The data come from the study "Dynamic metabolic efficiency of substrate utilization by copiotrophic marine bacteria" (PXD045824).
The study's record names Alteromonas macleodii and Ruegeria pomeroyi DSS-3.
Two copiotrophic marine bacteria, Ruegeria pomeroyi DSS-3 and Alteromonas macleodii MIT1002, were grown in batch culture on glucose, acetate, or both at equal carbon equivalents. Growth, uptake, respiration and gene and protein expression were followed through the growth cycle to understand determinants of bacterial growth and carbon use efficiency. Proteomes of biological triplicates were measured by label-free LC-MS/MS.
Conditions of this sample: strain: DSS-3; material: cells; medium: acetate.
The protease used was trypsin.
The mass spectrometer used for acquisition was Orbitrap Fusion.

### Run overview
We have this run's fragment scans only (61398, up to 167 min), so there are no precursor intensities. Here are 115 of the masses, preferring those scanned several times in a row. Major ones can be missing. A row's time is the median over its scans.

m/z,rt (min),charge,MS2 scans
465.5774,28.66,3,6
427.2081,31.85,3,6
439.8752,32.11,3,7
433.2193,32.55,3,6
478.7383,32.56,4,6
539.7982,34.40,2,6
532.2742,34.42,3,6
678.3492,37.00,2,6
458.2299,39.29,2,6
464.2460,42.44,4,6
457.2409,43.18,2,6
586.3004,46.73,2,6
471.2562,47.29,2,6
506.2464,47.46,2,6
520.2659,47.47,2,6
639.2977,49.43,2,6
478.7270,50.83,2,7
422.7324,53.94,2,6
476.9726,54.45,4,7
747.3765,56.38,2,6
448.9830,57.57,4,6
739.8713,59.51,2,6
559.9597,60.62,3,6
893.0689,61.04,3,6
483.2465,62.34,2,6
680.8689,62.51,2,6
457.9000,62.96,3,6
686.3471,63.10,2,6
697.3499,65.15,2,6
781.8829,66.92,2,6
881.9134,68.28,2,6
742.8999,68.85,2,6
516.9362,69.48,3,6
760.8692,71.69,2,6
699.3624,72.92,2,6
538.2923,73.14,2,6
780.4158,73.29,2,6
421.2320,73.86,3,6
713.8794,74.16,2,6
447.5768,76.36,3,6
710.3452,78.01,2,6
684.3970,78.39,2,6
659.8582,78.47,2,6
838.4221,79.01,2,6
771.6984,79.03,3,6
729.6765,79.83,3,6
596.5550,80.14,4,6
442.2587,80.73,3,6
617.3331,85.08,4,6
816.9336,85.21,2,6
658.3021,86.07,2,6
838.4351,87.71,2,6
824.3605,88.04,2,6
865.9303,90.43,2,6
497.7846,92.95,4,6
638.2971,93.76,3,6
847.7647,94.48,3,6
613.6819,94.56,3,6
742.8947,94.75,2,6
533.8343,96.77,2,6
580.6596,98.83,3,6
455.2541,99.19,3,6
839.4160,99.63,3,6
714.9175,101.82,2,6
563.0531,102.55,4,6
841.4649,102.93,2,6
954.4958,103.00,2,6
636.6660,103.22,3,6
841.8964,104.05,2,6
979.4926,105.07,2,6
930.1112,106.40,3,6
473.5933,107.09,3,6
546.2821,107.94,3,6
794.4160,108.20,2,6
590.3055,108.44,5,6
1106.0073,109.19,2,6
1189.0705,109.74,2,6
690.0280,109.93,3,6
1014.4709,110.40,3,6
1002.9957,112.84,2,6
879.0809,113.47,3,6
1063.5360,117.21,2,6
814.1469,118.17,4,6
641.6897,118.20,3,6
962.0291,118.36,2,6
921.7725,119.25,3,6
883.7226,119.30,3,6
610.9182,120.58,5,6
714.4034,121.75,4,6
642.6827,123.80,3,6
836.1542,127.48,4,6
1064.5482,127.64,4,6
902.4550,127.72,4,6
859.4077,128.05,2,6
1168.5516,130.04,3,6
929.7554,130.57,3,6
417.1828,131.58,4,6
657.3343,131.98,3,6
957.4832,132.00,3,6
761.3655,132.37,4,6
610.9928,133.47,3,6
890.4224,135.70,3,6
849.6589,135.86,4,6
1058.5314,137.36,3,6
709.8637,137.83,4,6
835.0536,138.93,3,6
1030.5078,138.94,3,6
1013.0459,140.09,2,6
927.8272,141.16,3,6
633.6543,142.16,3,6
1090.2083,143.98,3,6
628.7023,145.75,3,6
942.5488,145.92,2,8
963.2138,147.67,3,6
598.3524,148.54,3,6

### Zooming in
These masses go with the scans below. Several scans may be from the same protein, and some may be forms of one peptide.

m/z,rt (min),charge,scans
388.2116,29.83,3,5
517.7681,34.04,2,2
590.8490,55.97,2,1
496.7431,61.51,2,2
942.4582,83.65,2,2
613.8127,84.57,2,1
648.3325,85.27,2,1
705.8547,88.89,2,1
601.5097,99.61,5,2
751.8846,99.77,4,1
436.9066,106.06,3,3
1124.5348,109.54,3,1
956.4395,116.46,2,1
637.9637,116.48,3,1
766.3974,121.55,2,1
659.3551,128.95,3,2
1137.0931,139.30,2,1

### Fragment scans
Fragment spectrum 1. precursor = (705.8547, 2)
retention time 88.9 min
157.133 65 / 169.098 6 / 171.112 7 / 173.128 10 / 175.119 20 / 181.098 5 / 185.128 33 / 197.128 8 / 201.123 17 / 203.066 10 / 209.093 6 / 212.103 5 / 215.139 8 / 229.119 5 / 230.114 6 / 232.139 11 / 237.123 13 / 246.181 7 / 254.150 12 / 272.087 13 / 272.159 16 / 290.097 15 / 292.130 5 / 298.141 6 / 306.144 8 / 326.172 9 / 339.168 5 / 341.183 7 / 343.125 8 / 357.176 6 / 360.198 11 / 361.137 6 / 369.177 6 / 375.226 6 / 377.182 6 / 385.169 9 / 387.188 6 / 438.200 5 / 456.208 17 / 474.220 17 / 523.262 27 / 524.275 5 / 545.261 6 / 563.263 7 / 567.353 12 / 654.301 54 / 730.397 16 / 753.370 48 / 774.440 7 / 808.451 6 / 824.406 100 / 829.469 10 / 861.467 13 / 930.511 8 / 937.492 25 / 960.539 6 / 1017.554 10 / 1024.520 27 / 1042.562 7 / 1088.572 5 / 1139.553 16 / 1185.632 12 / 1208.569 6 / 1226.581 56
Fragment matches: [(175.12, "y1"), (232.14, "y2"), (360.20, "y3"), (523.26, "y4"), (654.30, "y5"), (753.37, "y6"), (824.41, "y7"), (937.49, "y8"), (1024.52, "y9"), (1139.55, "y10"), (1226.58, "y11"), (185.13, "b2"), (272.16, "b3"), (387.19, "b4"), (474.22, "b5"), (1208.57, "y11-H2O"), (254.15, "b3-H2O"), (369.18, "b4-H2O"), (456.21, "b5-H2O"), (157.13, "a2"), (171.11, "internal-AV"), (173.13, "internal-IS-CO"), (201.12, "internal-IS"), (203.07, "internal-SD"), (272.09, "internal-SDS-H2O"), (290.10, "internal-SDS"), (292.13, "internal-YQ")]
Candidate: AISDSIAVMYQGR
Certainty: 99%
Alternative assignments: none found
Source protein: Peptide/nickel/opine uptake family ABC transporter, ATP-binding protein (SPO2998, Q5LP52)

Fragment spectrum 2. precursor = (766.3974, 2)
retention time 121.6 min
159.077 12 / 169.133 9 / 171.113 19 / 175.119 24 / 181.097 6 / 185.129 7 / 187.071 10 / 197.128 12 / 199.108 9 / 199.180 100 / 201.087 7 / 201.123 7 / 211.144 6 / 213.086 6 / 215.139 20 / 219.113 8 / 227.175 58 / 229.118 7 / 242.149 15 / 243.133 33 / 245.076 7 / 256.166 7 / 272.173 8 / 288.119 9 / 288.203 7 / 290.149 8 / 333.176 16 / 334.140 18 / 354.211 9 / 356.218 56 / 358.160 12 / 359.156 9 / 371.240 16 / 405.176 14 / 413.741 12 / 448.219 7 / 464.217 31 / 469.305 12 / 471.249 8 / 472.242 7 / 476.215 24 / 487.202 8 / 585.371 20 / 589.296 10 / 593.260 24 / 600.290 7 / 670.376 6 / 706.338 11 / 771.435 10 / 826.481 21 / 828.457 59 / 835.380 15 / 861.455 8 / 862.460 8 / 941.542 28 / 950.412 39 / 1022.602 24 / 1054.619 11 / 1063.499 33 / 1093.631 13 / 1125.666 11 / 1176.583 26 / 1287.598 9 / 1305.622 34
Fragment matches: [(333.18, "y3"), (464.22, "y4"), (593.26, "y5"), (706.34, "y6"), (835.38, "y7"), (950.41, "y8"), (1063.50, "y9"), (1176.58, "y10"), (1305.62, "y11"), (227.18, "b2"), (356.22, "b3"), (469.31, "b4"), (1287.60, "y11-H2O"), (199.18, "a2"), (159.08, "internal-GE-CO"), (187.07, "internal-GE"), (201.12, "internal-LD-CO"), (215.14, "internal-IE-CO"), (229.12, "internal-LD"), (243.13, "internal-IE"), (245.08, "internal-DE"), (358.16, "internal-LDE"), (487.20, "internal-DEIE")]
Candidate: IIELLDEIEMGEK
Certainty: 99%
Alternative assignments: none found
Source protein: Peptide/nickel/opine uptake family ABC transporter, ATP-binding protein (SPO2998, Q5LP52)

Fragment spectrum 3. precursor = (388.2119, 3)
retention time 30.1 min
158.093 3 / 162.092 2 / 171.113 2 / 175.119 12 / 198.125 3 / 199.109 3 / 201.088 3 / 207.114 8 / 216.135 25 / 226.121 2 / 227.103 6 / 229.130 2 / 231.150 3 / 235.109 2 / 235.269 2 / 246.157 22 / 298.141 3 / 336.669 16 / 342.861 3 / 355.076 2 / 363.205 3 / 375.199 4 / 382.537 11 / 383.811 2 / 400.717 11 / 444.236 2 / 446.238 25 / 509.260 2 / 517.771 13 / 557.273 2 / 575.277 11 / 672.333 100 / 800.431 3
Fragment matches: [(175.12, "y1"), (246.16, "y2"), (375.20, "y3"), (446.24, "y4"), (575.28, "y5"), (672.33, "y6"), (336.67, "y6^2+"), (800.43, "y7"), (400.72, "y7^2+"), (444.24, "y8^2+"), (517.77, "y9^2+"), (363.21, "b3"), (158.09, "y1-NH3"), (229.13, "y2-NH3"), (557.27, "y5-H2O"), (509.26, "y9-NH3^2+"), (382.54, "prec-NH3^3+"), (198.13, "internal-SK-H2O"), (199.11, "internal-PE-CO"), (201.09, "internal-EA"), (207.11, "internal-FS-CO"), (216.14, "internal-SK"), (227.10, "internal-PE"), (235.11, "internal-FS"), (298.14, "internal-PEA")]
Candidate: KFSKPEAEAR
Certainty: 99%
Alternative assignments: none found
Source protein: Peptide/nickel/opine uptake family ABC transporter, ATP-binding protein (SPO2998, Q5LP52)

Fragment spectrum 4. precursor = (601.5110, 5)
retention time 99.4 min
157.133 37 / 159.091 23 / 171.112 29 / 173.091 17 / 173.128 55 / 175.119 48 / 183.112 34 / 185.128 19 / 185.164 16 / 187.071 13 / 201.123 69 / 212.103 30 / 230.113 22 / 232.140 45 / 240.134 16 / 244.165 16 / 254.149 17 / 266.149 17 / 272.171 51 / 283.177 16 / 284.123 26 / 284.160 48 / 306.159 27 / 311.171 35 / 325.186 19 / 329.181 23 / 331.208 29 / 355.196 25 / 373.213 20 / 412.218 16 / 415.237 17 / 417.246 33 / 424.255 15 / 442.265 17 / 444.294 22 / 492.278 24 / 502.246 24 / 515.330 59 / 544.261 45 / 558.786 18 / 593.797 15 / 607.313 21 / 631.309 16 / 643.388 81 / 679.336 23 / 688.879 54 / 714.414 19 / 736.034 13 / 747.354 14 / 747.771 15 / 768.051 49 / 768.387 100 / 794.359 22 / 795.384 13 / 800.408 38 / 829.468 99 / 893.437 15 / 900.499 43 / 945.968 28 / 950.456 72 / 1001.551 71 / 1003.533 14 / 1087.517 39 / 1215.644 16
Fragment matches: [(175.12, "y1"), (417.25, "y3"), (679.34, "y5"), (794.36, "y6"), (893.44, "y7"), (950.46, "y8"), (1087.52, "y9"), (544.26, "y9^2+"), (593.80, "y10^2+"), (945.97, "y16^2+"), (768.05, "y20^3+"), (800.41, "y21^3+"), (171.11, "b2"), (442.27, "b5"), (325.19, "b4-H2O"), (424.26, "b5-H2O"), (212.10, "internal-GAT-H2O"), (230.11, "internal-GAT"), (284.12, "internal-PGE"), (329.18, "internal-GATV"), (355.20, "internal-EKP"), (412.22, "internal-PGEK"), (768.39, "y20^3+ isotope")]
Candidate: IGATVYPPGEKPHDIEIVHGVDFDLER
Certainty: 99%
Alternative assignments: none found
Source protein: Peptide/nickel/opine uptake family ABC transporter, ATP-binding protein (SPO2998, Q5LP52)
Probable second peptide in the scan: VTTAWQALVGR (2+, m/z 601.34): b2 201.12, y2 232.14, y3 331.21, y4 444.29, y5 515.33, y6 643.39, y7 829.47, y8 900.50, y9 1001.55

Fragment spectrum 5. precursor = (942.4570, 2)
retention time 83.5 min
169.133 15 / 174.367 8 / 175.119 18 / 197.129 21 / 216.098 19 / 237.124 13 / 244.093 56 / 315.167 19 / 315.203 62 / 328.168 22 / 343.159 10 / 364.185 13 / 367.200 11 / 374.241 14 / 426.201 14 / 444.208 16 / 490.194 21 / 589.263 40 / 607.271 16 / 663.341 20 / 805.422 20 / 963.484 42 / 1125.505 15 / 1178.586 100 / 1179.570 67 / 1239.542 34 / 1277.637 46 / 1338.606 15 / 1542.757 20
Fragment matches: [(315.20, "y3"), (663.34, "y6"), (805.42, "y8"), (963.48, "y10"), (1178.59, "y12"), (1277.64, "y13"), (244.09, "b3"), (343.16, "b4"), (444.21, "b5"), (607.27, "b6"), (426.20, "b5-H2O"), (589.26, "b6-H2O"), (216.10, "a3"), (315.17, "a4"), (364.19, "internal-VTY")]
Candidate: GGEVTYVSQSAAASFNPAK
Certainty: 99%
Alternative assignments: none found
Source protein: Peptide/nickel/opine uptake family ABC transporter, ATP-binding protein (SPO2998, Q5LP52)

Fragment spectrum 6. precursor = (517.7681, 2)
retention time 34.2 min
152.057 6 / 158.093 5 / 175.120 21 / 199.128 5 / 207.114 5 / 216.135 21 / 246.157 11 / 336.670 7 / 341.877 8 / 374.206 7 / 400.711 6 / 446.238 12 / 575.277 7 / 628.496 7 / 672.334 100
Compared with scan 3, the neutral mass is about 128.09 Da lighter. Shared peaks include that scan's y1, y2, y4, y5, y6 and y6^2+.
Fragment matches: [(175.12, "y1"), (246.16, "y2"), (446.24, "y4"), (575.28, "y5"), (672.33, "y6"), (336.67, "y6^2+"), (158.09, "y1-NH3"), (207.11, "a2"), (216.14, "internal-SK")]
Candidate: FSKPEAEAR
Certainty: 99%
Alternative assignments: none found
Source protein: Peptide/nickel/opine uptake family ABC transporter, ATP-binding protein (SPO2998, Q5LP52)

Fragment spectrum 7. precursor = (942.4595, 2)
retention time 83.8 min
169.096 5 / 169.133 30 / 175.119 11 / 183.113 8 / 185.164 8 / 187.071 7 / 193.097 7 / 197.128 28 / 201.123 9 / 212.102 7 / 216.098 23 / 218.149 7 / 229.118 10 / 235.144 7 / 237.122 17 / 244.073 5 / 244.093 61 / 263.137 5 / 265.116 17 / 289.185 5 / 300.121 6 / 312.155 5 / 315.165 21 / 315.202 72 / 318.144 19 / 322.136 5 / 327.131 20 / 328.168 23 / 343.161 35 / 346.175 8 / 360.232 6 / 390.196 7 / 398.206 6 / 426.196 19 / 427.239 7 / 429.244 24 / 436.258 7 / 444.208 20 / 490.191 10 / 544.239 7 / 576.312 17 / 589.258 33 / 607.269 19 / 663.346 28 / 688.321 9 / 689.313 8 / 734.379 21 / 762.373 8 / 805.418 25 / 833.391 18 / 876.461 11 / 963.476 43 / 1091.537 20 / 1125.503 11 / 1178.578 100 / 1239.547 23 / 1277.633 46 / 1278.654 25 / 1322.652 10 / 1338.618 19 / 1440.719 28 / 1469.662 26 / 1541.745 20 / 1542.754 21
The same precursor as scan 5 and at about the same time. The peaks in common include that scan's b5, b6, y3, y6, y8, y10, y12 and y13.
Fragment matches: [(218.15, "y2"), (315.20, "y3"), (429.24, "y4"), (576.31, "y5"), (663.35, "y6"), (734.38, "y7"), (805.42, "y8"), (876.46, "y9"), (963.48, "y10"), (1091.54, "y11"), (1178.58, "y12"), (1277.63, "y13"), (1440.72, "y14"), (1541.75, "y15"), (244.09, "b3"), (343.16, "b4"), (444.21, "b5"), (607.27, "b6"), (201.12, "y2-NH3"), (762.37, "y15-H2O^2+"), (426.20, "b5-H2O"), (589.26, "b6-H2O"), (688.32, "b7-H2O"), (216.10, "a3"), (315.17, "a4"), (169.10, "internal-PA"), (187.07, "internal-GE"), (212.10, "internal-NP"), (229.12, "internal-EV"), (235.14, "internal-YV-CO"), (237.12, "internal-TY-CO"), (263.14, "internal-YV"), (265.12, "internal-TY"), (1542.75, "y15 isotope")]
Candidate: GGEVTYVSQSAAASFNPAK
Certainty: 99%
Alternative assignments: none found
Source protein: Peptide/nickel/opine uptake family ABC transporter, ATP-binding protein (SPO2998, Q5LP52)

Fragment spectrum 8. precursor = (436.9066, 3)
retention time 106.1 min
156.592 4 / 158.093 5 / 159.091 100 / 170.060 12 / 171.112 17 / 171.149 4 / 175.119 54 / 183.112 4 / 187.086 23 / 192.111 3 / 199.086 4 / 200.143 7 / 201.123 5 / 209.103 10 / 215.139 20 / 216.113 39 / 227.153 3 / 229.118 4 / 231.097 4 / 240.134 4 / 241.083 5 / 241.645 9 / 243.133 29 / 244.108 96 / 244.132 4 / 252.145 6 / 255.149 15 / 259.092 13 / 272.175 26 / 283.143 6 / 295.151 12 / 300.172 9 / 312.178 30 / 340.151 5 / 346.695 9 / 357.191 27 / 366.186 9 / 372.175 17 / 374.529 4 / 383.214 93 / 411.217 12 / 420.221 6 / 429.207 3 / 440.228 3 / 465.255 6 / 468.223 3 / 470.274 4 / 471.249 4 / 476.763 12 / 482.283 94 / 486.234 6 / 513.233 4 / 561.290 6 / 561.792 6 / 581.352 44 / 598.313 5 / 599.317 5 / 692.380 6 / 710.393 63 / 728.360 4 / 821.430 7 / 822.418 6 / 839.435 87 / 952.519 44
Fragment matches: [(175.12, "y1"), (312.18, "y2"), (156.59, "y2^2+"), (383.21, "y3"), (192.11, "y3^2+"), (482.28, "y4"), (241.65, "y4^2+"), (581.35, "y5"), (710.39, "y6"), (839.44, "y7"), (420.22, "y7^2+"), (952.52, "y8"), (476.76, "y8^2+"), (598.31, "y10^2+"), (171.11, "b2"), (357.19, "b3"), (470.27, "b4"), (599.32, "b5"), (728.36, "b6"), (158.09, "y1-NH3"), (295.15, "y2-NH3"), (366.19, "y3-NH3"), (465.26, "y4-NH3"), (692.38, "y6-H2O"), (346.70, "y6-H2O^2+"), (821.43, "y7-H2O"), (411.22, "y7-H2O^2+"), (561.29, "y9-NH3^2+"), (201.12, "internal-EV-CO"), (209.10, "internal-AH"), (215.14, "internal-LE-CO"), (216.11, "internal-GW-CO"), (229.12, "internal-EV"), (231.10, "internal-EE-CO"), (241.08, "internal-EE-H2O"), (243.13, "internal-LE"), (244.11, "internal-GW"), (259.09, "internal-EE"), (272.18, "internal-WL-CO"), (300.17, "internal-WL"), (372.18, "internal-LEE"), (486.23, "internal-GWLE"), (159.09, "imm(W)"), (561.79, "y9-NH3^2+ isotope")]
Candidate: LGWLEEVVAHR
Certainty: 99%
Alternative assignments: none found
Source protein: Peptide/nickel/opine uptake family ABC transporter, ATP-binding protein (SPO2998, Q5LP52)

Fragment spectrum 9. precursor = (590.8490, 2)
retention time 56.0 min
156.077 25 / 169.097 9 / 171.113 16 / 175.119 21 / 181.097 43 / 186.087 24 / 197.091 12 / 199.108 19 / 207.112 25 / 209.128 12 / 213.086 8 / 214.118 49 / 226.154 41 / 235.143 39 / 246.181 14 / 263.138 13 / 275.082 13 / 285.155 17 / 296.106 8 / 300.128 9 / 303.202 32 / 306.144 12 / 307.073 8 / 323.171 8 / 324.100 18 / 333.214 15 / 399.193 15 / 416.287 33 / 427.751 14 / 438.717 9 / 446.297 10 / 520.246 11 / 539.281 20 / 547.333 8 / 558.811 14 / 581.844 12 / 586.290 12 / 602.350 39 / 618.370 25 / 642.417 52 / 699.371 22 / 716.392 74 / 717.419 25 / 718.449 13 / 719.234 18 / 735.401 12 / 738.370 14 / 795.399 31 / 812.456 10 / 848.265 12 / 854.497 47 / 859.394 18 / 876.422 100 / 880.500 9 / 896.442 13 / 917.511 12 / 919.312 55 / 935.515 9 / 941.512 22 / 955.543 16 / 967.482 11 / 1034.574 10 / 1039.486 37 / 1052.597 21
Fragment matches: [(246.18, "y2"), (333.21, "y3"), (446.30, "y4"), (642.42, "y6"), (854.50, "y8"), (427.75, "y8^2+"), (955.54, "y9"), (1052.60, "y10"), (226.15, "b2"), (539.28, "b5"), (735.40, "b7"), (935.52, "b9"), (209.13, "b2-NH3"), (917.51, "b9-H2O"), (581.84, "prec-H2O^2+")]
Candidate: KPTPDPVLSVK
Certainty: 99%
Alternative assignments: none found
Source protein: Peptide/nickel/opine uptake family ABC transporter, ATP-binding protein (SPO2998, Q5LP52)

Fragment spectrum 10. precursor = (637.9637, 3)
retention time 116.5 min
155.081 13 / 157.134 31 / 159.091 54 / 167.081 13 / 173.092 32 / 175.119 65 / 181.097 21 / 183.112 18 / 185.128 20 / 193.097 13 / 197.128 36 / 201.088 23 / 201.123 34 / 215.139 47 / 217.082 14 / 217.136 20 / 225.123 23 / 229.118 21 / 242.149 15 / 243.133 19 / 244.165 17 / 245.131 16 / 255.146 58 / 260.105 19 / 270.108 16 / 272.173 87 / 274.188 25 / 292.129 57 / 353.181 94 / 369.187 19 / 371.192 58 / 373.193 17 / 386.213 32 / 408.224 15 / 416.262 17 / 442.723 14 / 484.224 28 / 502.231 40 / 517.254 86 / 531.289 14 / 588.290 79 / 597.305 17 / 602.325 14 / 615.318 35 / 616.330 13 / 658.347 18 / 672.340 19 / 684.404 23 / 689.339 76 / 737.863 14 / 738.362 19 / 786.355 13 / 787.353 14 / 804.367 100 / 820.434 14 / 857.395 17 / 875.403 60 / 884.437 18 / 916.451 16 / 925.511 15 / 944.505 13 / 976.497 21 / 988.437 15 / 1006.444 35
Fragment matches: [(175.12, "y1"), (272.17, "y2"), (386.21, "y3"), (517.25, "y4"), (588.29, "y5"), (689.34, "y6"), (804.37, "y7"), (875.40, "y8"), (1006.44, "y9"), (243.13, "b2"), (371.19, "b3"), (502.23, "b4"), (615.32, "b5"), (255.15, "y2-NH3"), (369.19, "y3-NH3"), (786.36, "y7-H2O"), (857.40, "y8-H2O"), (988.44, "y9-H2O"), (225.12, "b2-H2O"), (353.18, "b3-H2O"), (484.22, "b4-H2O"), (597.31, "b5-H2O"), (215.14, "a2"), (155.08, "internal-TA-H2O"), (173.09, "internal-TA"), (217.08, "internal-DT"), (217.14, "internal-MI-CO"), (242.15, "internal-LQ"), (245.13, "internal-MI"), (260.11, "internal-QM"), (292.13, "internal-YQ"), (373.19, "internal-LQM"), (787.35, "y7-H2O isotope")]
Candidate: ELQMIYQMADTAMNPR
Certainty: 99%
Alternative assignments: none found
Source protein: Peptide/nickel/opine uptake family ABC transporter, ATP-binding protein (SPO2998, Q5LP52)

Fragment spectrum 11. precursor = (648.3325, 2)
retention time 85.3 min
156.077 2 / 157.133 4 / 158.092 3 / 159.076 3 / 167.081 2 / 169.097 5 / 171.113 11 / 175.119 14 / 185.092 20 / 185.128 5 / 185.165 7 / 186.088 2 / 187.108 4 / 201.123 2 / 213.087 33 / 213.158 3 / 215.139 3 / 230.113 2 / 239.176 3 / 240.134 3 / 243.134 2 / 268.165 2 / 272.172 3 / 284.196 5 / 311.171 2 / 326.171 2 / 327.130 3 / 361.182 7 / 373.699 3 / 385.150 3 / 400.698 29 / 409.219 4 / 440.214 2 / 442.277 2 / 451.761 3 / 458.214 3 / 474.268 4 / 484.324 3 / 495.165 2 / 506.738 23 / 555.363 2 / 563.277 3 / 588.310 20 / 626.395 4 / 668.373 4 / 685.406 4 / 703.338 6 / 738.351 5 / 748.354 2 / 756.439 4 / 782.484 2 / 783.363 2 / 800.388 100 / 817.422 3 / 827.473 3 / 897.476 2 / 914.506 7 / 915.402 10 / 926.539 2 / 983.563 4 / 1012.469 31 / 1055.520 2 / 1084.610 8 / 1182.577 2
Fragment matches: [(175.12, "y1"), (361.18, "y3"), (474.27, "y4"), (588.31, "y5"), (703.34, "y6"), (800.39, "y7"), (400.70, "y7^2+"), (458.21, "y8^2+"), (1012.47, "y9"), (506.74, "y9^2+"), (563.28, "y10^2+"), (1182.58, "y11"), (171.11, "b2"), (284.20, "b3"), (158.09, "y1-NH3"), (783.36, "y7-NH3"), (185.09, "internal-PD-CO"), (213.09, "internal-PD"), (268.17, "internal-GLP"), (326.17, "internal-LPD"), (327.13, "internal-PDN"), (440.21, "internal-PDNI")]
Candidate: LGLPDPDNIGER
Certainty: 99%
Alternative assignments: none found
Source protein: Peptide/nickel/opine uptake family ABC transporter, ATP-binding protein (SPO2998, Q5LP52)

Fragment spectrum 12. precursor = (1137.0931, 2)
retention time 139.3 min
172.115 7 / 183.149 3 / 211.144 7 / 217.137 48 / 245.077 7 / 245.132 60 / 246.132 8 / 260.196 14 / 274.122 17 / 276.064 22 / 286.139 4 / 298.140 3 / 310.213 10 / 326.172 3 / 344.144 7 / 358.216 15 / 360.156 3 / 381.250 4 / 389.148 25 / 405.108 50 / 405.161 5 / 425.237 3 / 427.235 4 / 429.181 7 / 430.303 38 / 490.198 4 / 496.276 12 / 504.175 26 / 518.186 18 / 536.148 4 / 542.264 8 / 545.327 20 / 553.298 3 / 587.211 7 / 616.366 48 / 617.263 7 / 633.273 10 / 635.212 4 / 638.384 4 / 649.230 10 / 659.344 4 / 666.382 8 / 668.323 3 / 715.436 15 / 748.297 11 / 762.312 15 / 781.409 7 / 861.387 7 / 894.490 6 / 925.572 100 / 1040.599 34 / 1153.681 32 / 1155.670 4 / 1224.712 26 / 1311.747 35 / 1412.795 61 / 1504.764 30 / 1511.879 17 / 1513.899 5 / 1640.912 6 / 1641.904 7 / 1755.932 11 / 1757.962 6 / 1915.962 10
Fragment matches: [(260.20, "y2"), (430.30, "y4"), (545.33, "y5"), (616.37, "y6"), (715.44, "y7"), (925.57, "y9"), (1040.60, "y10"), (1153.68, "y11"), (1224.71, "y12"), (1311.75, "y13"), (1412.80, "y14"), (1511.88, "y15"), (1640.91, "y16"), (1755.93, "y17"), (1915.96, "y18"), (245.13, "b2"), (358.22, "b3"), (633.27, "b5"), (762.31, "b6"), (861.39, "b7"), (217.14, "a2"), (183.15, "internal-PL-CO"), (211.14, "internal-PL"), (245.08, "internal-DE"), (274.12, "internal-IC(+57.02)"), (276.06, "internal-C(+57.02)D"), (286.14, "internal-VAD"), (310.21, "internal-PLV"), (326.17, "internal-LDP"), (344.14, "internal-DEV"), (381.25, "internal-PLVA"), (389.15, "internal-IC(+57.02)D"), (405.11, "internal-C(+57.02)DE"), (425.24, "internal-DPLV"), (496.28, "internal-PLVAD"), (504.18, "internal-C(+57.02)DEV"), (553.30, "internal-PLVADG"), (1641.90, "y16 isotope")]
Candidate: MIIC(+57.02)DEVTSALDPLVADGILK
Certainty: 99%
Alternative assignments: none found
Source protein: Peptide/nickel/opine uptake family ABC transporter, ATP-binding protein (SPO2998, Q5LP52)

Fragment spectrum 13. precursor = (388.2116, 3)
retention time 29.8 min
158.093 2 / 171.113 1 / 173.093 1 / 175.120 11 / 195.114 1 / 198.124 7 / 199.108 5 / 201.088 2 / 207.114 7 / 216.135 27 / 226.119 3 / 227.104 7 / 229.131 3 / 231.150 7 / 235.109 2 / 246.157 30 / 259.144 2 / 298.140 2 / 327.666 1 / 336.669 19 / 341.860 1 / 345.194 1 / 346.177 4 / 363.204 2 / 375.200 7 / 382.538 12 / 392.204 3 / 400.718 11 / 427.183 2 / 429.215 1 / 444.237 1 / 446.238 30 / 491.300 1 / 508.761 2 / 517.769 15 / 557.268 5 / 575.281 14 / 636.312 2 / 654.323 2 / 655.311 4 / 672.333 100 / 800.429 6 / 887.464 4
Same precursor as scan 3 and at about the same time. The peaks in common include scan 3's y4, y5, y6, y6^2+, y7, y7^2+, y8^2+ and y9^2+.
Fragment matches: [(175.12, "y1"), (246.16, "y2"), (375.20, "y3"), (446.24, "y4"), (575.28, "y5"), (672.33, "y6"), (336.67, "y6^2+"), (800.43, "y7"), (400.72, "y7^2+"), (887.46, "y8"), (444.24, "y8^2+"), (517.77, "y9^2+"), (363.20, "b3"), (491.30, "b4"), (158.09, "y1-NH3"), (229.13, "y2-NH3"), (429.22, "y4-NH3"), (557.27, "y5-H2O"), (654.32, "y6-H2O"), (655.31, "y6-NH3"), (327.67, "y6-H2O^2+"), (392.20, "y7-NH3^2+"), (508.76, "y9-H2O^2+"), (259.14, "b2-NH3"), (345.19, "b3-H2O"), (346.18, "b3-NH3"), (382.54, "prec-NH3^3+"), (173.09, "internal-EA-CO"), (198.12, "internal-SK-H2O"), (199.11, "internal-PE-CO"), (201.09, "internal-EA"), (207.11, "internal-FS-CO"), (216.14, "internal-SK"), (227.10, "internal-PE"), (235.11, "internal-FS"), (298.14, "internal-PEA"), (427.18, "internal-PEAE")]
Candidate: KFSKPEAEAR
Certainty: 99%
Alternative assignments: none found
Source protein: Peptide/nickel/opine uptake family ABC transporter, ATP-binding protein (SPO2998, Q5LP52)

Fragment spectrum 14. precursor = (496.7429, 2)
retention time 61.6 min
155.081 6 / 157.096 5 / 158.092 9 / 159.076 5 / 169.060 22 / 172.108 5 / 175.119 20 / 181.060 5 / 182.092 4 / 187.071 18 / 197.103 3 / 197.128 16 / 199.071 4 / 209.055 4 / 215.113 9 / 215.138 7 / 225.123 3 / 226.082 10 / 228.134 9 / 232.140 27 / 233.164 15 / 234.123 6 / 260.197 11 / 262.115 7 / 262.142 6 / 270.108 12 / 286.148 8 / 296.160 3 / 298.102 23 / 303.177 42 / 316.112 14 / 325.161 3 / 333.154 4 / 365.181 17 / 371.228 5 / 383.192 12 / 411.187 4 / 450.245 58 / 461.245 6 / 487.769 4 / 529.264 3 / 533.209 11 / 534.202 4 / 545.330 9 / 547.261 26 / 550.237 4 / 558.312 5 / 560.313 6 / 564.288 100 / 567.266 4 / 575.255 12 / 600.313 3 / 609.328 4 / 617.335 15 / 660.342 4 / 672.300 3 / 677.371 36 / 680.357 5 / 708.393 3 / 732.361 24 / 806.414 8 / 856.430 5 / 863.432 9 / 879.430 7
Fragment matches: [(175.12, "y1"), (232.14, "y2"), (303.18, "y3"), (450.25, "y4"), (564.29, "y5"), (677.37, "y6"), (806.41, "y7"), (863.43, "y8"), (187.07, "b2"), (316.11, "b3"), (158.09, "y1-NH3"), (215.11, "y2-NH3"), (286.15, "y3-NH3"), (547.26, "y5-NH3"), (660.34, "y6-NH3"), (169.06, "b2-H2O"), (298.10, "b3-H2O"), (411.19, "b4-H2O"), (672.30, "b6-H2O"), (159.08, "a2"), (228.13, "internal-IN"), (234.12, "internal-NF-CO"), (262.12, "internal-NF"), (333.15, "internal-NFA")]
Candidate: EGEINFAGR
Certainty: 99%
Alternative assignments: none found
Source protein: Peptide/nickel/opine uptake family ABC transporter, ATP-binding protein (SPO2998, Q5LP52)

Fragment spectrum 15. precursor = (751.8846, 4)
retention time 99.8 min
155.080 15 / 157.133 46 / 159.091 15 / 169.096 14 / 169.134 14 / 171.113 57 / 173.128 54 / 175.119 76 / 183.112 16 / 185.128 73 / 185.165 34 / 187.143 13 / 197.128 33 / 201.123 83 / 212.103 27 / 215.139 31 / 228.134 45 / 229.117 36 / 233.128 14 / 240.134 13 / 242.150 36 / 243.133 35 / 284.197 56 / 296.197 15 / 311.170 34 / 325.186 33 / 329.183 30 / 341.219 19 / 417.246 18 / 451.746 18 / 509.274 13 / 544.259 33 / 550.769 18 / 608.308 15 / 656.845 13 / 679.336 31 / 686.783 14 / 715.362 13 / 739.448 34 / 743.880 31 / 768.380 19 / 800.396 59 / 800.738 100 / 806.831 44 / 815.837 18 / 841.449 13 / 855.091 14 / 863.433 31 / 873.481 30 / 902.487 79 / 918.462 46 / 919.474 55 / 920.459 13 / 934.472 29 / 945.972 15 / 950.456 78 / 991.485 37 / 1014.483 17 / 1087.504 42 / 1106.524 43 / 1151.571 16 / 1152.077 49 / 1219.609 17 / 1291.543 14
Fragment matches: [(175.12, "y1"), (417.25, "y3"), (679.34, "y5"), (950.46, "y8"), (1087.50, "y9"), (544.26, "y9^2+"), (945.97, "y16^2+"), (1151.57, "y20^2+"), (800.40, "y21^3+"), (171.11, "b2"), (242.15, "b3"), (325.19, "b4-H2O"), (329.18, "internal-GATV"), (509.27, "internal-PPGEK"), (800.74, "y21^3+ isotope"), (1152.08, "y20^2+ isotope")]
Candidate: IGATVYPPGEKPHDIEIVHGVDFDLER selected as M+1
Certainty: 90%
Alternative assignments: none found
Source protein: Peptide/nickel/opine uptake family ABC transporter, ATP-binding protein (SPO2998, Q5LP52)

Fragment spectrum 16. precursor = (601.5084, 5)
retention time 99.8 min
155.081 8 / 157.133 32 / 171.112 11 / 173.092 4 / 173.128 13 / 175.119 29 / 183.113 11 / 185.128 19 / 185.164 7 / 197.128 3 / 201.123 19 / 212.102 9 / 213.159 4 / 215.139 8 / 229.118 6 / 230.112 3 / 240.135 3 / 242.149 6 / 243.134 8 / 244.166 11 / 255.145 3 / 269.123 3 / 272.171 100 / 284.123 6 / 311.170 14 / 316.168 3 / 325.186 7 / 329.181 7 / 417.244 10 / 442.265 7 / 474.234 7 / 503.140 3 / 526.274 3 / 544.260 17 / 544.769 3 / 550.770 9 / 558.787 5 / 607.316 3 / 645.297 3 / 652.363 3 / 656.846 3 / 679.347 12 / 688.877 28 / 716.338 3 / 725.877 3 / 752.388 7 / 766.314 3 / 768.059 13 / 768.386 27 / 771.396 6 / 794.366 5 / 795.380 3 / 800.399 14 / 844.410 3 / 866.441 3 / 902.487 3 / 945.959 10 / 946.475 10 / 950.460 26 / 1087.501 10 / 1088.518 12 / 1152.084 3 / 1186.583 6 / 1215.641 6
The same precursor as scan 4 and at about the same time. Recurring here: that scan's y5, y6, y8, y9, y9^2+, y16^2+, y20^3+ and y21^3+.
Fragment matches: [(175.12, "y1"), (417.24, "y3"), (679.35, "y5"), (794.37, "y6"), (950.46, "y8"), (1087.50, "y9"), (544.26, "y9^2+"), (1186.58, "y10"), (771.40, "y13^2+"), (945.96, "y16^2+"), (768.06, "y20^3+"), (800.40, "y21^3+"), (171.11, "b2"), (242.15, "b3"), (442.27, "b5"), (325.19, "b4-H2O"), (844.41, "b16-NH3^2+"), (212.10, "internal-GAT-H2O"), (230.11, "internal-GAT"), (284.12, "internal-PGE"), (329.18, "internal-GATV")]
Candidate: IGATVYPPGEKPHDIEIVHGVDFDLER
Certainty: 99%
Alternative assignments: none found
Source protein: Peptide/nickel/opine uptake family ABC transporter, ATP-binding protein (SPO2998, Q5LP52)

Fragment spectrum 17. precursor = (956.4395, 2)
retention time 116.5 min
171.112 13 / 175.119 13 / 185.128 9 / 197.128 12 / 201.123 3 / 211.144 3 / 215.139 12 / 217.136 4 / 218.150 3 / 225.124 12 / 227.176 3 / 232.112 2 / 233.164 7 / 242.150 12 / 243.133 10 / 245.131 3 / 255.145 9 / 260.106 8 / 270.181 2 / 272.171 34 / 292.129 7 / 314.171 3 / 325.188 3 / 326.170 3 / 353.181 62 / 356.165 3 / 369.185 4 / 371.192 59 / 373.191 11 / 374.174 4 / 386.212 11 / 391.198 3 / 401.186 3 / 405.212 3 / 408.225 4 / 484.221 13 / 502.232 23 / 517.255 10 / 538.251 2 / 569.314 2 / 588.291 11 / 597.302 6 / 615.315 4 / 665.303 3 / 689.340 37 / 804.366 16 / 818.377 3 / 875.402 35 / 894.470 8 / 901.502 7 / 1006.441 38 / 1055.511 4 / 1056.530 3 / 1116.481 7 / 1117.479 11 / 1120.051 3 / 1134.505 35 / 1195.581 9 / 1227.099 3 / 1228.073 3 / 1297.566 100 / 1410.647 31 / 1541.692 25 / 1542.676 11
Same neutral mass as scan 10, in a different charge state and at about the same time. Recurring here: that scan's y2, y3, y4, y5, y6, y7, y8 and y9.
Fragment matches: [(175.12, "y1"), (272.17, "y2"), (386.21, "y3"), (517.26, "y4"), (588.29, "y5"), (689.34, "y6"), (804.37, "y7"), (875.40, "y8"), (1006.44, "y9"), (1134.51, "y10"), (1297.57, "y11"), (1410.65, "y12"), (1541.69, "y13"), (243.13, "b2"), (371.19, "b3"), (502.23, "b4"), (615.32, "b5"), (255.15, "y2-NH3"), (369.19, "y3-NH3"), (1117.48, "y10-NH3"), (225.12, "b2-H2O"), (353.18, "b3-H2O"), (484.22, "b4-H2O"), (597.30, "b5-H2O"), (215.14, "a2"), (217.14, "internal-MI-CO"), (232.11, "internal-QM-CO"), (242.15, "internal-LQ"), (245.13, "internal-MI"), (260.11, "internal-QM"), (292.13, "internal-YQ"), (373.19, "internal-LQM"), (405.21, "internal-IYQ")]
Candidate: ELQMIYQMADTAMNPR
Certainty: 99%
Alternative assignments: none found
Source protein: Peptide/nickel/opine uptake family ABC transporter, ATP-binding protein (SPO2998, Q5LP52)

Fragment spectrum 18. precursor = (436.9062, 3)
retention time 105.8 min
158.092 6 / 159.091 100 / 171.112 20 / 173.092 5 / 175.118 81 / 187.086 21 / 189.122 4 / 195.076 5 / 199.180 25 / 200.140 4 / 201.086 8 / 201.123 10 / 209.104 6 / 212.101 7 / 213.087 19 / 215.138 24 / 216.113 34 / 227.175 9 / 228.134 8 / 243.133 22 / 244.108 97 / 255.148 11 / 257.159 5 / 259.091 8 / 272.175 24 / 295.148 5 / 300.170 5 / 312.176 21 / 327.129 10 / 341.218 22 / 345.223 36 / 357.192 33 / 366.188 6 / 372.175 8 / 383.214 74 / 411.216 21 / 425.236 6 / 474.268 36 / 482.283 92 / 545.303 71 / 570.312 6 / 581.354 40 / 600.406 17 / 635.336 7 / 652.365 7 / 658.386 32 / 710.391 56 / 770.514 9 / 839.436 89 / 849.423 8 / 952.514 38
Same precursor as scan 8 and at about the same time. Shared peaks include scan 8's y1, y2, y3, y4, y5, y6, y7 and y8.
Fragment matches: [(175.12, "y1"), (312.18, "y2"), (383.21, "y3"), (482.28, "y4"), (581.35, "y5"), (710.39, "y6"), (839.44, "y7"), (952.51, "y8"), (171.11, "b2"), (357.19, "b3"), (158.09, "y1-NH3"), (295.15, "y2-NH3"), (366.19, "y3-NH3"), (411.22, "y7-H2O^2+"), (209.10, "internal-AH"), (215.14, "internal-LE-CO"), (216.11, "internal-GW-CO"), (243.13, "internal-LE"), (244.11, "internal-GW"), (259.09, "internal-EE"), (272.18, "internal-WL-CO"), (300.17, "internal-WL"), (372.18, "internal-LEE"), (159.09, "imm(W)")]
Candidate: LGWLEEVVAHR
Certainty: 99%
Alternative assignments: none found
Source protein: Peptide/nickel/opine uptake family ABC transporter, ATP-binding protein (SPO2998, Q5LP52)
Probable second peptide in the scan: LLNPDVLAEAVR (3+, m/z 437.25): b2 227.18, b3 341.22, y3 345.22, y4 474.27, y5 545.30, b6 652.37, y6 658.39

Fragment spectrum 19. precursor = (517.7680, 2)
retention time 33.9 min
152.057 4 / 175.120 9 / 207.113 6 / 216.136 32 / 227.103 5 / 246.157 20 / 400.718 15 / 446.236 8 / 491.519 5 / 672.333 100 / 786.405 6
Same precursor as scan 6 and at about the same time. Recurring here: that scan's y1, y2, y4 and y6.
Fragment matches: [(175.12, "y1"), (246.16, "y2"), (446.24, "y4"), (672.33, "y6"), (400.72, "y7^2+"), (207.11, "a2"), (216.14, "internal-SK"), (227.10, "internal-PE")]
Candidate: FSKPEAEAR
Certainty: 99%
Alternative assignments: none found
Source protein: Peptide/nickel/opine uptake family ABC transporter, ATP-binding protein (SPO2998, Q5LP52)

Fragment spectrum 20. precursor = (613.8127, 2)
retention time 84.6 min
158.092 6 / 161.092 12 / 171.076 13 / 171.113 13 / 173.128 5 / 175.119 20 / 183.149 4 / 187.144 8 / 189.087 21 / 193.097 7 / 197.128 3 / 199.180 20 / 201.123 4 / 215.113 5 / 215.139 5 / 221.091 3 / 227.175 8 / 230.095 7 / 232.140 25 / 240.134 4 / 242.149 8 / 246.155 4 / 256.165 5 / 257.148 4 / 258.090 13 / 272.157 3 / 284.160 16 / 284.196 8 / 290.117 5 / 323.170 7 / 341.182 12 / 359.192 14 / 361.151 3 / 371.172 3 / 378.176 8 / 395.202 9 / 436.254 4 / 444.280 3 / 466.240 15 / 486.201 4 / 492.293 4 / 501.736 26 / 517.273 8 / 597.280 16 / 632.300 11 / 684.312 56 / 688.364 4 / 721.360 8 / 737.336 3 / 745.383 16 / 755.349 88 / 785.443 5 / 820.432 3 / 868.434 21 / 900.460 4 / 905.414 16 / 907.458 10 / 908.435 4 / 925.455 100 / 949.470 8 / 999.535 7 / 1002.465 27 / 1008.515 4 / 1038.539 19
Fragment matches: [(175.12, "y1"), (232.14, "y2"), (395.20, "y3"), (466.24, "y4"), (597.28, "y5"), (684.31, "y6"), (755.35, "y7"), (378.18, "y7^2+"), (868.43, "y8"), (925.46, "y9"), (1038.54, "y10"), (189.09, "b2"), (359.19, "b4"), (158.09, "y1-NH3"), (215.11, "y2-NH3"), (737.34, "y7-H2O"), (908.44, "y9-NH3"), (171.08, "b2-H2O"), (284.16, "b3-H2O"), (341.18, "b4-H2O"), (161.09, "a2"), (171.11, "internal-IG"), (187.14, "internal-TI-CO"), (193.10, "internal-YG-CO"), (197.13, "internal-TI-H2O"), (215.14, "internal-TI"), (221.09, "internal-YG"), (242.15, "internal-GLA"), (284.20, "internal-IGL"), (290.12, "internal-ASM"), (361.15, "internal-ASMA")]
Candidate: STIGLASMAYGR
Certainty: 99%
Alternative assignments: none found
Source protein: Peptide/nickel/opine uptake family ABC transporter, ATP-binding protein (SPO2998, Q5LP52)

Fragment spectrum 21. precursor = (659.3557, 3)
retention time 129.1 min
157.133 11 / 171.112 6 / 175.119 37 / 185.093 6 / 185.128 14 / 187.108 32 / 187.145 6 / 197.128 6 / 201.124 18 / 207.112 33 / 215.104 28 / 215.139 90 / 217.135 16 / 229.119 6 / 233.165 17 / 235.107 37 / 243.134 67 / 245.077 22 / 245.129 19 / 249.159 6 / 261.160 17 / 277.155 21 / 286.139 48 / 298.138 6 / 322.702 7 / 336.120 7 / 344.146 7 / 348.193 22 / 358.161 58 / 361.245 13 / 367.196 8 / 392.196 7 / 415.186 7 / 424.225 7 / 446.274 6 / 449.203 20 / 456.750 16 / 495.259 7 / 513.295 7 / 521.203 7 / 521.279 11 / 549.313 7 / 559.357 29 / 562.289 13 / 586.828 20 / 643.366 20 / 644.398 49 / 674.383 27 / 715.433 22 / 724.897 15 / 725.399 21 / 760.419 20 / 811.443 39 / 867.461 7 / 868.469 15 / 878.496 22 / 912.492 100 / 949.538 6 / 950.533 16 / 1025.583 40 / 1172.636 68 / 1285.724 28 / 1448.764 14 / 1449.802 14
Fragment matches: [(175.12, "y1"), (446.27, "y4"), (559.36, "y5"), (674.38, "y6"), (811.44, "y7"), (912.49, "y8"), (456.75, "y8^2+"), (1025.58, "y9"), (513.30, "y9^2+"), (1172.64, "y10"), (586.83, "y10^2+"), (1285.72, "y11"), (643.37, "y11^2+"), (724.90, "y12^2+"), (760.42, "y13^2+"), (867.46, "y15^2+"), (243.13, "b2"), (358.16, "b3"), (215.14, "a2"), (157.13, "internal-LA-CO"), (171.11, "internal-VA"), (185.13, "internal-LA"), (187.11, "internal-DV-CO"), (201.12, "internal-TV"), (207.11, "internal-AY-CO"), (215.10, "internal-DV"), (229.12, "internal-DL"), (233.17, "internal-LF-CO"), (235.11, "internal-AY"), (245.08, "internal-ED"), (249.16, "internal-YL-CO"), (261.16, "internal-LF"), (277.16, "internal-YL"), (286.14, "internal-DVA"), (344.15, "internal-EDV"), (348.19, "internal-AYL"), (415.19, "internal-EDVA"), (424.23, "internal-YLF"), (449.20, "internal-DVAY"), (495.26, "internal-AYLF"), (725.40, "y12^2+ isotope")]
Candidate: IEDVAYLFITHDLATVR
Certainty: 99%
Alternative assignments: none found
Source protein: Peptide/nickel/opine uptake family ABC transporter, ATP-binding protein (SPO2998, Q5LP52)

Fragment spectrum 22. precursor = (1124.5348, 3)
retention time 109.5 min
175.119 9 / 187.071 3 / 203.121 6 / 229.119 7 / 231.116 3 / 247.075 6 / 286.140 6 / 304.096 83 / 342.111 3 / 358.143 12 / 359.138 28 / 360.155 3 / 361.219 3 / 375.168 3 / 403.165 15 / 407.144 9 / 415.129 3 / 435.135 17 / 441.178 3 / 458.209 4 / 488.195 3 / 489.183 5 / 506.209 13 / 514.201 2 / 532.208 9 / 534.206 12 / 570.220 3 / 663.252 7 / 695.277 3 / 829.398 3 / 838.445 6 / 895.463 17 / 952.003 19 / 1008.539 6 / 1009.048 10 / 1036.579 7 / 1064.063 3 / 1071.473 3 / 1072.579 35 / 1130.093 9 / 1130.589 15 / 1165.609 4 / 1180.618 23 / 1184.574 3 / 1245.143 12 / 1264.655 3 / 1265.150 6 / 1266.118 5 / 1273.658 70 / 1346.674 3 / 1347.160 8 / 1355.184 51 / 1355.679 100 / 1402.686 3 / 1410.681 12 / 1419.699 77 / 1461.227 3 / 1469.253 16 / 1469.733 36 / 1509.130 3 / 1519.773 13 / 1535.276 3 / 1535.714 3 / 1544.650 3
Fragment matches: [(175.12, "y1"), (361.22, "y3"), (1036.58, "y9"), (1165.61, "y10"), (1519.77, "y13"), (838.45, "y14^2+"), (895.46, "y15^2+"), (952.00, "y16^2+"), (1008.54, "y17^2+"), (1072.58, "y18^2+"), (1130.09, "y19^2+"), (1180.62, "y20^2+"), (1245.14, "y21^2+"), (1273.66, "y22^2+"), (1355.18, "y23^2+"), (1419.70, "y24^2+"), (1469.25, "y25^2+"), (304.10, "b3"), (435.14, "b4"), (534.21, "b5"), (663.25, "b6"), (1064.06, "y18-NH3^2+"), (1264.66, "y22-H2O^2+"), (1265.15, "y22-NH3^2+"), (1346.67, "y23-NH3^2+"), (1410.68, "y24-H2O^2+"), (407.14, "a4"), (506.21, "a5"), (187.07, "internal-GE"), (203.12, "internal-MV-CO"), (229.12, "internal-VE"), (231.12, "internal-MV"), (247.08, "internal-DM"), (403.17, "internal-GDMV"), (1009.05, "y17^2+ isotope"), (1130.59, "y19^2+ isotope"), (1355.68, "y23^2+ isotope")]
Candidate: MGDMVEYGETDQIINRPQEEYTQALVSVR
Certainty: 99%
Alternative assignments: none found
Source protein: Peptide/nickel/opine uptake family ABC transporter, ATP-binding protein (SPO2998, Q5LP52)

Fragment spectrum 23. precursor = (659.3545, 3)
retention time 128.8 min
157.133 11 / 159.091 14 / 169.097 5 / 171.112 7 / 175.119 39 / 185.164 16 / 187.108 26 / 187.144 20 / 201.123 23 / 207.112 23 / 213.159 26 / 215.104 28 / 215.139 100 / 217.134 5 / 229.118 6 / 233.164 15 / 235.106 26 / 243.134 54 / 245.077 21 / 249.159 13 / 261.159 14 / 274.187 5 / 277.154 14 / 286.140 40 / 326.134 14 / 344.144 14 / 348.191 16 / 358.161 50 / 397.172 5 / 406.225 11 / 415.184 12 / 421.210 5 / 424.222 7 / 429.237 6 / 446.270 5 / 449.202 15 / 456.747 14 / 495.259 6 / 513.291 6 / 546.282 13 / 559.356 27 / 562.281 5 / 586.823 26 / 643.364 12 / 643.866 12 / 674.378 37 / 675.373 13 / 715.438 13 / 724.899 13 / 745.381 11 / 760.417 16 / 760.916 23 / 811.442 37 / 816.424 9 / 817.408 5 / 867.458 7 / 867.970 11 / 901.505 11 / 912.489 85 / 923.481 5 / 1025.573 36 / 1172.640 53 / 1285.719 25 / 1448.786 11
Same precursor as scan 21 and at about the same time. Recurring here: scan 21's y9^2+, y10, y10^2+, y11, y11^2+, y12^2+, y13^2+ and y15^2+.
Fragment matches: [(175.12, "y1"), (274.19, "y2"), (446.27, "y4"), (559.36, "y5"), (674.38, "y6"), (811.44, "y7"), (406.23, "y7^2+"), (912.49, "y8"), (456.75, "y8^2+"), (1025.57, "y9"), (513.29, "y9^2+"), (1172.64, "y10"), (586.82, "y10^2+"), (1285.72, "y11"), (643.36, "y11^2+"), (1448.79, "y12"), (724.90, "y12^2+"), (760.42, "y13^2+"), (867.46, "y15^2+"), (243.13, "b2"), (358.16, "b3"), (215.14, "a2"), (171.11, "internal-VA"), (187.11, "internal-DV-CO"), (201.12, "internal-TV"), (207.11, "internal-AY-CO"), (215.10, "internal-DV"), (229.12, "internal-DL"), (233.16, "internal-LF-CO"), (235.11, "internal-AY"), (245.08, "internal-ED"), (249.16, "internal-YL-CO"), (261.16, "internal-LF"), (277.15, "internal-YL"), (286.14, "internal-DVA"), (326.13, "internal-EDV-H2O"), (344.14, "internal-EDV"), (348.19, "internal-AYL"), (415.18, "internal-EDVA"), (424.22, "internal-YLF"), (449.20, "internal-DVAY"), (495.26, "internal-AYLF"), (643.87, "y11^2+ isotope"), (760.92, "y13^2+ isotope")]
Candidate: IEDVAYLFITHDLATVR
Certainty: 99%
Alternative assignments: none found
Source protein: Peptide/nickel/opine uptake family ABC transporter, ATP-binding protein (SPO2998, Q5LP52)

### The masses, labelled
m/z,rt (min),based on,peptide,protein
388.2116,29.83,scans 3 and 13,KFSKPEAEAR,"Peptide/nickel/opine uptake family ABC transporter, ATP-binding protein (Q5LP52)"
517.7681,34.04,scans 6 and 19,FSKPEAEAR,"Peptide/nickel/opine uptake family ABC transporter, ATP-binding protein (Q5LP52)"
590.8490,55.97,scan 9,KPTPDPVLSVK,"Peptide/nickel/opine uptake family ABC transporter, ATP-binding protein (Q5LP52)"
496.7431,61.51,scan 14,EGEINFAGR,"Peptide/nickel/opine uptake family ABC transporter, ATP-binding protein (Q5LP52)"
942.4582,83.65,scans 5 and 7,GGEVTYVSQSAAASFNPAK,"Peptide/nickel/opine uptake family ABC transporter, ATP-binding protein (Q5LP52)"
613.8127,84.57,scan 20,STIGLASMAYGR,"Peptide/nickel/opine uptake family ABC transporter, ATP-binding protein (Q5LP52)"
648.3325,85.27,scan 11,LGLPDPDNIGER,"Peptide/nickel/opine uptake family ABC transporter, ATP-binding protein (Q5LP52)"
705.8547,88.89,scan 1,AISDSIAVMYQGR,"Peptide/nickel/opine uptake family ABC transporter, ATP-binding protein (Q5LP52)"
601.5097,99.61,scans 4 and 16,IGATVYPPGEKPHDIEIVHGVDFDLER,"Peptide/nickel/opine uptake family ABC transporter, ATP-binding protein (Q5LP52)"
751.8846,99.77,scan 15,IGATVYPPGEKPHDIEIVHGVDFDLER selected as M+1,"Peptide/nickel/opine uptake family ABC transporter, ATP-binding protein (Q5LP52)"
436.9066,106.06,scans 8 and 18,LGWLEEVVAHR,"Peptide/nickel/opine uptake family ABC transporter, ATP-binding protein (Q5LP52)"
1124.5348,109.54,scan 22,MGDMVEYGETDQIINRPQEEYTQALVSVR,"Peptide/nickel/opine uptake family ABC transporter, ATP-binding protein (Q5LP52)"
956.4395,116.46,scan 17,ELQMIYQMADTAMNPR,"Peptide/nickel/opine uptake family ABC transporter, ATP-binding protein (Q5LP52)"
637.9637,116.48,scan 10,ELQMIYQMADTAMNPR,"Peptide/nickel/opine uptake family ABC transporter, ATP-binding protein (Q5LP52)"
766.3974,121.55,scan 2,IIELLDEIEMGEK,"Peptide/nickel/opine uptake family ABC transporter, ATP-binding protein (Q5LP52)"
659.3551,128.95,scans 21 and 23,IEDVAYLFITHDLATVR,"Peptide/nickel/opine uptake family ABC transporter, ATP-binding protein (Q5LP52)"
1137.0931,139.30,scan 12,MIIC(+57.02)DEVTSALDPLVADGILK,"Peptide/nickel/opine uptake family ABC transporter, ATP-binding protein (Q5LP52)"

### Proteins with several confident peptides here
- Scans 1, 2, 3, 4, 5, 6, 7, 8, 9, 10, 11, 12, 13, 14, 15, 16, 17, 18, 19, 20, 21, 22 and 23: 15 peptides of Peptide/nickel/opine uptake family ABC transporter, ATP-binding protein (SPO2998, Q5LP52). These scans cover residues 13-39, 54-65, 95-113, 128-137, 145-156, 236-264, 272-282, 334-342, 358-373, 399-411, 440-460, 468-497 and 528-538 of its 545 residues.